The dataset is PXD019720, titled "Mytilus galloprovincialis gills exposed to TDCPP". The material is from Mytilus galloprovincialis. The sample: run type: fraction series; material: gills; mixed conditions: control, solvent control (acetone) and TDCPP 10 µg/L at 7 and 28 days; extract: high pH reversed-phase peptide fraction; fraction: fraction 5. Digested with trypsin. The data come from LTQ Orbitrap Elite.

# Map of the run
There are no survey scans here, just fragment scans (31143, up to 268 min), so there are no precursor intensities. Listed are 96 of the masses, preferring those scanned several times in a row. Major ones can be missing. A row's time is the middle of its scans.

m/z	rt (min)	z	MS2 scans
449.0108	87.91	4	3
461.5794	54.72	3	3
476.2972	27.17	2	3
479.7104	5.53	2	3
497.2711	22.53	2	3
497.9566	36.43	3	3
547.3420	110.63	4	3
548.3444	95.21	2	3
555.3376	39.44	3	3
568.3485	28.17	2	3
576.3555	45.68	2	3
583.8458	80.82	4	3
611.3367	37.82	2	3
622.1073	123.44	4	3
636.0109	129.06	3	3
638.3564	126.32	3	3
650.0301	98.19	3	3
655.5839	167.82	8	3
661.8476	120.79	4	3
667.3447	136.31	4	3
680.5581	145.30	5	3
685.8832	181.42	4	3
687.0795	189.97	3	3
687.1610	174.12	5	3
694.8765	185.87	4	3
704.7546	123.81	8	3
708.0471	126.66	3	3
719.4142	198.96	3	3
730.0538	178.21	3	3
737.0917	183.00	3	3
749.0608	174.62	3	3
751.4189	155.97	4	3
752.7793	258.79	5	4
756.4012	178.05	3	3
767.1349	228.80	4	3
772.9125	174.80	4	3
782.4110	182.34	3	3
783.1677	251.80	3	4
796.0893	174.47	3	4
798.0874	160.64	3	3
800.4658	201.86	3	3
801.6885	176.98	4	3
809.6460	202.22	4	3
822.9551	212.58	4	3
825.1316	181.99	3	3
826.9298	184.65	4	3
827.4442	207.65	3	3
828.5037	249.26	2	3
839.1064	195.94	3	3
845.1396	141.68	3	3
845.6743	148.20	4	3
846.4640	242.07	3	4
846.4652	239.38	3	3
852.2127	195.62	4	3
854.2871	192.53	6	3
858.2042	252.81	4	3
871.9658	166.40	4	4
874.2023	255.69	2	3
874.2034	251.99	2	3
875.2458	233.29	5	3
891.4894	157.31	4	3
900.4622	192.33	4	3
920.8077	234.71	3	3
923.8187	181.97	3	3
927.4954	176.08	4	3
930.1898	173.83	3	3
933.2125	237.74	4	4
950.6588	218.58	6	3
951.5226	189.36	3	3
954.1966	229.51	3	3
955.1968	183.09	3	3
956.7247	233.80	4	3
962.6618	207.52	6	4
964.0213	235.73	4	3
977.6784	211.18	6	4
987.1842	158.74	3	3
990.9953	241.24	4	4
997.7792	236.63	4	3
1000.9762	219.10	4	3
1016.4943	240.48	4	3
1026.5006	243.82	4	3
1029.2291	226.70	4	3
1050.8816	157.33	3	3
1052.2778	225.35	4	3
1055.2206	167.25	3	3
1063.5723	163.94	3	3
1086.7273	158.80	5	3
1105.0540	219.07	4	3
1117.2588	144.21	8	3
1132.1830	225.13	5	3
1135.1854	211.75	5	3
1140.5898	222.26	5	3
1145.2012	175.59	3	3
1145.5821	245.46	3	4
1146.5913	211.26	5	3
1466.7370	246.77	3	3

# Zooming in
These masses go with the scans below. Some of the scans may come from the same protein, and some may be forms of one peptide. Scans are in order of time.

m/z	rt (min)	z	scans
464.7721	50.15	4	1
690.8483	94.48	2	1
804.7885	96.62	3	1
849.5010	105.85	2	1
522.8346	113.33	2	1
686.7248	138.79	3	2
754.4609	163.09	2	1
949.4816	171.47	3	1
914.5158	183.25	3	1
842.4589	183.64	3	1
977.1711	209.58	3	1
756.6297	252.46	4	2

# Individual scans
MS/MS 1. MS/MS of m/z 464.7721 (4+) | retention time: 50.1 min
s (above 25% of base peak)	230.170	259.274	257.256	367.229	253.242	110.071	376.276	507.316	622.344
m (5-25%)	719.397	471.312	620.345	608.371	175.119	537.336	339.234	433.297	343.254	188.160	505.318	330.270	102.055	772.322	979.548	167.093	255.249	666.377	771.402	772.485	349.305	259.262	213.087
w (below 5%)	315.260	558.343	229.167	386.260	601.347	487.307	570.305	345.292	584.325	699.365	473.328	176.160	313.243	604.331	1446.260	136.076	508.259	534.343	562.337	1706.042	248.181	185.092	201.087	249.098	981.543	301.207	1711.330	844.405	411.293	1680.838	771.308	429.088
Annotation:
* 230.170 = intact tag
* 367.229 = b1
* 110.071 = imm. H
* 376.276 = y1
* 507.316 = y2
* 622.344 = y3
* 719.397 = y4
* 537.336 = b3
* 339.234 = a1
* 102.055 = imm. E
* 666.377 = b4
* 558.343 = internal AEK[+229.1629]
* 601.347 = internal EK[+229.1629]N
* 604.331 = y3-H2O
ID: [+229.1629]-HVAEK[+229.1629]NPDMK[+229.1629]
Confidence in the match: high, 99%
Alternatives: none close
Protein: Isocitrate dehydrogenase [NAD] subunit, mitochondrial (MGAL_10B075138, A0A8B6CIE6)

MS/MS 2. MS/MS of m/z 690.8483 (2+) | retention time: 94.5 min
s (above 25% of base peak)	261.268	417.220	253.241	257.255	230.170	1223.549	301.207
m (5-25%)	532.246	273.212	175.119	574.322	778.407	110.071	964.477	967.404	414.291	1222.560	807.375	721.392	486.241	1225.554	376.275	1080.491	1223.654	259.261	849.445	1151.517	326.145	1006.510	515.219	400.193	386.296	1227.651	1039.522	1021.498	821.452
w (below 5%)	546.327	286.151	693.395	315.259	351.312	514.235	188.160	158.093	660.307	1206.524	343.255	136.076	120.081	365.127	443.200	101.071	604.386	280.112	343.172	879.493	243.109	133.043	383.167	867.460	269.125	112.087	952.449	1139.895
Annotation:
* 417.220 = y4
* 230.170 = intact tag
* 301.207 = b1
* 532.246 = y5
* 273.212 = a1
* 175.119 = y1
* 574.322 = b3
* 778.407 = b5
* 964.477 = b7
* 967.404 = y9
* 414.291 = b2
* 807.375 = y8
* 721.392 = b4
* 1080.491 = y10
* 849.445 = b6
* 515.219 = y5-NH3
* 400.193 = y4-NH3
* 386.296 = a2
* 1021.498 = b8
* 821.452 = a6
* 546.327 = a3
* 286.151 = y2-NH3
* 693.395 = a4
* 158.093 = y1-NH3
* 660.307 = y7
* 120.081 = imm. F
* 365.127 = internal C[+57.0215]FG
* 101.071 = imm. Q
* 343.172 = y3-NH3
* 243.109 = internal GGQ
* 133.043 = imm. C(cam)
* 112.087 = imm. R-NH3
ID: [+229.1629]-AIC[+57.0215]FGAN[+0.9840]GGQR
Confidence in the match: high, 99%
Alternatives: none close
Protein: Receptor-interacting serine/threonine-protein kinase 5 (MGAL_10B022199, A0A8B6D3Z5)

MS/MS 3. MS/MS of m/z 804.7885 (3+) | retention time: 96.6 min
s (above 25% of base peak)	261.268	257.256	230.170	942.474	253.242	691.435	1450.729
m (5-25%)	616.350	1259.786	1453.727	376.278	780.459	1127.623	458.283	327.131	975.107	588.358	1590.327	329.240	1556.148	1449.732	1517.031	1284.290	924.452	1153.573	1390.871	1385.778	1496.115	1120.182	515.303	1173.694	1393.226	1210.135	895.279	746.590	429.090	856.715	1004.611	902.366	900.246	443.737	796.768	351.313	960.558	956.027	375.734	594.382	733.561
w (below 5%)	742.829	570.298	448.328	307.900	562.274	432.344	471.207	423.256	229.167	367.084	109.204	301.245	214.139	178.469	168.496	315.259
Annotation:
* 230.170 = intact tag
* 942.474 = b7
* 691.435 = y4
* 616.350 = b4
* 1259.786 = y7
* 376.278 = y1
* 780.459 = internal PNPNK[+229.1629]
* 458.283 = b2
* 327.131 = internal PND
* 588.358 = a4
* 329.240 = b1
* 924.452 = b7-H2O
* 1153.573 = b9
* 515.303 = b3
* 594.382 = y3
* 301.245 = a1
ID: [+229.1629]-VEGTPNDPNPNK[+229.1629]PFAK[+229.1629]
Confidence in the match: high, 99%
Alternatives: none close
Protein: Mannose-1-phosphate guanylyltransferase (MGAL_10B027712, A0A8B6DB59)

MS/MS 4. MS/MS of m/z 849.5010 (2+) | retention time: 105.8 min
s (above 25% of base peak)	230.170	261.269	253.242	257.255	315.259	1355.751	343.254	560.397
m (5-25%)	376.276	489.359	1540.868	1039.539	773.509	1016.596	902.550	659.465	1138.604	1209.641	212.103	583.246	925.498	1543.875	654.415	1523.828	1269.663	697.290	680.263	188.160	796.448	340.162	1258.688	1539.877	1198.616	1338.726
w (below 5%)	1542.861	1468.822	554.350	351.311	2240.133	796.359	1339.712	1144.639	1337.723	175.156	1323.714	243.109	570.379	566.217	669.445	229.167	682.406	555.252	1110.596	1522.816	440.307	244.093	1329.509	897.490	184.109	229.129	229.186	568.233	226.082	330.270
Annotation:
* 230.170 = intact tag
* 315.259 = a1
* 1355.751 = y10
* 343.254 = b1
* 560.397 = y3
* 376.276 = y1
* 489.359 = y2
* 1039.539 = b7
* 773.509 = y5
* 1016.596 = y7
* 902.550 = y6
* 659.465 = y4
* 1138.604 = b8
* 1209.641 = b9
* 212.103 = internal PN
* 583.246 = internal PNQNE
* 925.498 = b6
* 654.415 = a4
* 697.290 = internal PNQNEN
* 796.448 = b5
* 340.162 = internal PNQ
* 1258.688 = y9
* 1338.726 = y10-NH3
* 554.350 = b3
* 243.109 = internal NQ
* 682.406 = b4
* 440.307 = b2
* 244.093 = internal NE
* 184.109 = internal PN-CO
* 226.082 = internal NE-H2O
ID: [+229.1629]-LPNQNENVALK[+229.1629]
Confidence in the match: high, 99%
Alternatives: none close
Protein: Receptor-interacting serine/threonine-protein kinase 5 (MGAL_10B022199, A0A8B6D3Z5)

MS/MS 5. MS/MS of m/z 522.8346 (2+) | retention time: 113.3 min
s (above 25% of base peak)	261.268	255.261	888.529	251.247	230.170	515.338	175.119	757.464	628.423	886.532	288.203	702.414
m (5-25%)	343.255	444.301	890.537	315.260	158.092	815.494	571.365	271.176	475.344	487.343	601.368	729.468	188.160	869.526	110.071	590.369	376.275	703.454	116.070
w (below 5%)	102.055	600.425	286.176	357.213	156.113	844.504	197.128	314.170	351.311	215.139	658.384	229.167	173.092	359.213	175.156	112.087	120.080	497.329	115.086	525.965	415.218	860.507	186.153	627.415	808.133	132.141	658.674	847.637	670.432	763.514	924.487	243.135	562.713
Annotation:
* 230.170 = intact tag
* 515.338 = b3
* 175.119 = y1
* 757.464 = b5
* 628.423 = b4
* 288.203 = y2
* 702.414 = y6
* 343.255 = b1
* 444.301 = b2
* 315.260 = a1
* 158.092 = y1-NH3
* 271.176 = y2-NH3
* 487.343 = a3
* 601.368 = y5
* 729.468 = a5
* 102.055 = imm. E
* 600.425 = a4
* 286.176 = internal TAI
* 314.170 = internal AIE
* 112.087 = imm. R-NH3
* 497.329 = b3-H2O
* 415.218 = internal TAIE
ID: [+229.1629]-ITAIELR
Confidence in the match: high, 98%
Alternatives: none close
Protein: Peflin (MGAL_10B015929, A0A8B6D0Y6)

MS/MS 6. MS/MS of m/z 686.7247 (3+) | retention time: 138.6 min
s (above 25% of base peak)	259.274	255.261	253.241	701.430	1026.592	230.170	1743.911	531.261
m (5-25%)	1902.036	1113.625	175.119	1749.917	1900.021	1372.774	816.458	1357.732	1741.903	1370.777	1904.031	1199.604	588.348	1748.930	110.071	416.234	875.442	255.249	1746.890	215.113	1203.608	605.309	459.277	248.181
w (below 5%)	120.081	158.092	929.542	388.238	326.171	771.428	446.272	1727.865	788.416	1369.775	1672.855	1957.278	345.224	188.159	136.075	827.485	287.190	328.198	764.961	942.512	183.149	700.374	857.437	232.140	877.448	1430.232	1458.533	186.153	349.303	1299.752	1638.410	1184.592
Annotation:
* 701.430 = y7
* 1026.592 = y10
* 230.170 = intact tag
* 531.261 = b3
* 1113.625 = y11
* 175.119 = y1
* 816.458 = y8
* 1357.732 = b9
* 588.348 = y6
* 416.234 = b2
* 215.113 = y2-NH3
* 158.092 = y1-NH3
* 929.542 = y9
* 388.238 = a2
* 326.171 = internal PLD
* 771.428 = b11^2
* 446.272 = y4
* 345.224 = y3
* 287.190 = b1
* 328.198 = y3-NH3
* 232.140 = y2
ID: [+229.1629]-GEDGK[+229.1629]SPLDLAATLGR
Confidence in the match: high, 99%
Alternatives: none close
Protein: Ankyrin repeat domain-containing protein 45 (MGAL_10B010104, A0A8B6HC94)

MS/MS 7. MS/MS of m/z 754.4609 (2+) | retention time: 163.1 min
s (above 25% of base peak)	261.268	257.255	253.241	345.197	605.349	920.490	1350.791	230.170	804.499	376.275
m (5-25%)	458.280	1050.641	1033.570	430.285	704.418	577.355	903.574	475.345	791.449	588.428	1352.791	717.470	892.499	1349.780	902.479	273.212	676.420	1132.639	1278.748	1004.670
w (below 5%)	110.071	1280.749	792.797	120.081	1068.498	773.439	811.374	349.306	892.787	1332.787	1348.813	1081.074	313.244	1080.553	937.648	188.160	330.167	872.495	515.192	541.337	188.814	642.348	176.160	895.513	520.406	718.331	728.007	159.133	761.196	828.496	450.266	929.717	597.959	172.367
Annotation:
* 345.197 = b1
* 605.349 = b3
* 920.490 = b6
* 230.170 = intact tag
* 804.499 = y5
* 376.275 = y1
* 458.280 = b2
* 1050.641 = y7
* 1033.570 = b7
* 430.285 = a2
* 704.418 = b4
* 577.355 = a3
* 903.574 = y6
* 475.345 = y2
* 791.449 = b5
* 588.428 = y3
* 717.470 = y4
* 892.499 = a6
* 902.479 = b6-H2O
* 676.420 = a4
* 1132.639 = b8
* 120.081 = imm. F
* 773.439 = b5-H2O
* 330.167 = internal SEL
ID: [+229.1629]-DIFVSELVK[+229.1629]
Confidence in the match: high, 99%
Alternatives: none close
Protein: Receptor-interacting serine/threonine-protein kinase 5 (MGAL_10B022199, A0A8B6D3Z5)

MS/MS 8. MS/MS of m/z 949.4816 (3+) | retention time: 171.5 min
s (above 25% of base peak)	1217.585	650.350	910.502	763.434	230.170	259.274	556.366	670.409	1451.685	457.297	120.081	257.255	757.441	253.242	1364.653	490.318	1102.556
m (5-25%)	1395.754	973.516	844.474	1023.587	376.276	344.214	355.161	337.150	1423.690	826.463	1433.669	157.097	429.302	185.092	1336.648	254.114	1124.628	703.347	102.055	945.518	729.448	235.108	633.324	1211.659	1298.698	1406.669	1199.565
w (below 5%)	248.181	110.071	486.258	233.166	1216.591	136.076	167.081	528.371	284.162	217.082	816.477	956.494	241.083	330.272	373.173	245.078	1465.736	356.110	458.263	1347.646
Annotation:
* 1217.585 = b9
* 650.350 = y3
* 910.502 = y5
* 763.434 = y4
* 230.170 = intact tag
* 556.366 = b3
* 670.409 = b4
* 1451.685 = b11
* 457.297 = b2
* 120.081 = imm. F
* 757.441 = b5
* 1364.653 = b10
* 490.318 = y2
* 1102.556 = b8
* 1395.754 = y10
* 973.516 = b7
* 844.474 = b6
* 1023.587 = y6
* 376.276 = y1
* 344.214 = b1
* 1423.690 = a11
* 826.463 = b6-H2O
* 1433.669 = b11-H2O
* 157.097 = internal SP-CO
* 429.302 = a2
* 185.092 = internal SP
* 1124.628 = y7
* 102.055 = imm. E
* 945.518 = a7
* 729.448 = a5
* 235.108 = internal FS
* 633.324 = y3-NH3
* 1211.659 = y8
* 1298.698 = y9
* 1199.565 = b9-H2O
* 486.258 = internal PSSTL
* 167.081 = internal SP-H2O
* 528.371 = a3
* 217.082 = internal SE
* 816.477 = a6
* 956.494 = b7-NH3
* 373.173 = internal PSST
* 245.078 = internal ED
ID: [+229.1629]-NIVNSSEEDFSPSSTLFIC[+57.0215]NK[+229.1629]
Confidence in the match: high, 99%
Alternatives: none close
Protein: Receptor-interacting serine/threonine-protein kinase 5 (MGAL_10B022199, A0A8B6D3Z5)

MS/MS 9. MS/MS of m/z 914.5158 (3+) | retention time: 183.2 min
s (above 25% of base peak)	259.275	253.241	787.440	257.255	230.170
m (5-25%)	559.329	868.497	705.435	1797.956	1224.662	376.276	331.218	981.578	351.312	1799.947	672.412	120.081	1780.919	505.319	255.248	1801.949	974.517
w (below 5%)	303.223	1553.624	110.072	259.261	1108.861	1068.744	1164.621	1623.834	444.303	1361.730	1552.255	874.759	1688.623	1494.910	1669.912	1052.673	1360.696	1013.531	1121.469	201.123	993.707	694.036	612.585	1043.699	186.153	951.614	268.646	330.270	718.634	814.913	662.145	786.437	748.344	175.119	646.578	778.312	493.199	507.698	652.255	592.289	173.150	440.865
Annotation:
* 787.440 = b5
* 230.170 = intact tag
* 559.329 = b3
* 868.497 = y5
* 705.435 = y4
* 1224.662 = y8
* 376.276 = y1
* 331.218 = b1
* 981.578 = y6
* 672.412 = b4
* 120.081 = imm. F
* 505.319 = y2
* 974.517 = internal PEFK[+229.1629]NE
* 303.223 = a1
* 444.303 = b2
* 1013.531 = b7
ID: [+229.1629]-TIDLDPEFK[+229.1629]NEIYSLEK[+229.1629]
Confidence in the match: high, 99%
Alternatives: none close
Protein: Tetratricopeptide repeat protein 38 (AM593_03832, A0A3L5TVJ6)

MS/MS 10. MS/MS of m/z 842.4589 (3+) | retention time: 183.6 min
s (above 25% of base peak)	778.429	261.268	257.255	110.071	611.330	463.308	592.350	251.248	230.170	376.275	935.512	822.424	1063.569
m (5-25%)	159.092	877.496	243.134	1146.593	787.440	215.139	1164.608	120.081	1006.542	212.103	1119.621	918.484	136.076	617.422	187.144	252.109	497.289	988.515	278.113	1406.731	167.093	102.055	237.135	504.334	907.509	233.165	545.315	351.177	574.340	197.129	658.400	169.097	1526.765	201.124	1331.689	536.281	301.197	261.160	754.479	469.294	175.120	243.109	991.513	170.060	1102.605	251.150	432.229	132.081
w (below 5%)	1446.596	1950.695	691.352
Annotation:
* 778.429 = y4
* 110.071 = imm. H
* 611.330 = b5
* 463.308 = y2
* 592.350 = y3
* 230.170 = intact tag
* 376.275 = y1
* 935.512 = b8
* 822.424 = b7
* 1063.569 = b9
* 159.092 = imm. W
* 877.496 = y5
* 243.134 = internal LE
* 1146.593 = b10-H2O
* 215.139 = internal TL
* 1164.608 = b10
* 120.081 = imm. F
* 1006.542 = y6
* 212.103 = internal NP
* 1119.621 = y7
* 918.484 = b8-NH3
* 187.144 = internal TL-CO
* 252.109 = internal HN
* 497.289 = b4
* 1406.731 = b12
* 102.055 = imm. E
* 237.135 = internal VH
* 907.509 = a8
* 233.165 = a2
* 351.177 = internal VHN
* 574.340 = y3-H2O
* 197.129 = internal TL-H2O
* 261.160 = b2
* 469.294 = a4
* 1102.605 = y7-NH3
* 691.352 = b6-NH3
ID: FLVHNPNLQTLELEVWESK[+229.1629]
Confidence in the match: high, 99%
Alternatives: none close
Protein: Extended synaptotagmin-2 (MGAL_10B067209, A0A8B6FLN2)

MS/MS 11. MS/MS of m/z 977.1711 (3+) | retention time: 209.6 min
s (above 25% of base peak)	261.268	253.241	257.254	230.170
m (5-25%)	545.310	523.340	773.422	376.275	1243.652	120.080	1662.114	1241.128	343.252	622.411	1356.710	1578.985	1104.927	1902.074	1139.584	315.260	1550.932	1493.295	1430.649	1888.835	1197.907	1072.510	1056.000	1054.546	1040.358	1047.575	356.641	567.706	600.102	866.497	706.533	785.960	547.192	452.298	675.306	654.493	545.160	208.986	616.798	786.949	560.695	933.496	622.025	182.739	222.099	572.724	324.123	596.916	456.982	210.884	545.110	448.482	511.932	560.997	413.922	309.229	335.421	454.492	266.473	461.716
Annotation:
* 230.170 = intact tag
* 545.310 = b3
* 523.340 = y2
* 773.422 = b5
* 376.275 = y1
* 1243.652 = y10
* 120.080 = imm. F
* 343.252 = b1
* 622.411 = y3
* 315.260 = a1
ID: [+229.1629]-LSDVEWDRDDLLGSGSFADVFK[+229.1629]
Confidence in the match: fairly high, 90%
Alternatives: none close
Protein: Receptor-interacting serine/threonine-protein kinase 5 (MGAL_10B022199, A0A8B6D3Z5)

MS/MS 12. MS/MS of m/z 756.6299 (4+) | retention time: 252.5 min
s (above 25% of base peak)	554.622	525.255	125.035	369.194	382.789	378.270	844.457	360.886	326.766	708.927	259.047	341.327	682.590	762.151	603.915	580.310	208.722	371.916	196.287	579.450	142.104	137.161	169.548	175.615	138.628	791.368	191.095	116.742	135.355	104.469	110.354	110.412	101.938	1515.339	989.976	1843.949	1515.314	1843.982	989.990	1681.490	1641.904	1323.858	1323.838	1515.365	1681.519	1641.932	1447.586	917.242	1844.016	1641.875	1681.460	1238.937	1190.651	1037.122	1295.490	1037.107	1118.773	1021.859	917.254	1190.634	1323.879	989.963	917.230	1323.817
Annotation: -
ID: no peptide assigned

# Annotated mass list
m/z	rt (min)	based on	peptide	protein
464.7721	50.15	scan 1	[+229.1629]-HVAEK[+229.1629]NPDMK[+229.1629]	Isocitrate dehydrogenase [NAD] subunit, mitochondrial (A0A8B6CIE6)
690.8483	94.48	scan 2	[+229.1629]-AIC[+57.0215]FGAN[+0.9840]GGQR	Receptor-interacting serine/threonine-protein kinase 5 (A0A8B6D3Z5)
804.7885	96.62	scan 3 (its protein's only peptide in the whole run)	[+229.1629]-VEGTPNDPNPNK[+229.1629]PFAK[+229.1629]	Mannose-1-phosphate guanylyltransferase (A0A8B6DB59) (rests on one peptide)
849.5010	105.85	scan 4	[+229.1629]-LPNQNENVALK[+229.1629]	Receptor-interacting serine/threonine-protein kinase 5 (A0A8B6D3Z5)
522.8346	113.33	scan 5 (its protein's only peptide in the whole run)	[+229.1629]-ITAIELR	Peflin (A0A8B6D0Y6) (rests on one peptide)
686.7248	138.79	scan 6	[+229.1629]-GEDGK[+229.1629]SPLDLAATLGR	Ankyrin repeat domain-containing protein 45 (A0A8B6HC94)
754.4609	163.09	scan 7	[+229.1629]-DIFVSELVK[+229.1629]	Receptor-interacting serine/threonine-protein kinase 5 (A0A8B6D3Z5)
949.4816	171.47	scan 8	[+229.1629]-NIVNSSEEDFSPSSTLFIC[+57.0215]NK[+229.1629]	Receptor-interacting serine/threonine-protein kinase 5 (A0A8B6D3Z5)
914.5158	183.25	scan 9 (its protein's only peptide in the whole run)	[+229.1629]-TIDLDPEFK[+229.1629]NEIYSLEK[+229.1629]	Tetratricopeptide repeat protein 38 (A0A3L5TVJ6) (rests on one peptide)
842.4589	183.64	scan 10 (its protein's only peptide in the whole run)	FLVHNPNLQTLELEVWESK[+229.1629]	Extended synaptotagmin-2 (A0A8B6FLN2) (rests on one peptide)
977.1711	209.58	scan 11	[+229.1629]-LSDVEWDRDDLLGSGSFADVFK[+229.1629]	Receptor-interacting serine/threonine-protein kinase 5 (A0A8B6D3Z5)
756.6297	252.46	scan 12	unknown	-

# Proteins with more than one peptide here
- Scans 2, 4, 7, 8 and 11: 5 peptides of Receptor-interacting serine/threonine-protein kinase 5 (MGAL_10B022199, A0A8B6D3Z5). These scans cover residues 39-47, 175-185, 280-300, 677-698 and 703-713 of its 965 residues.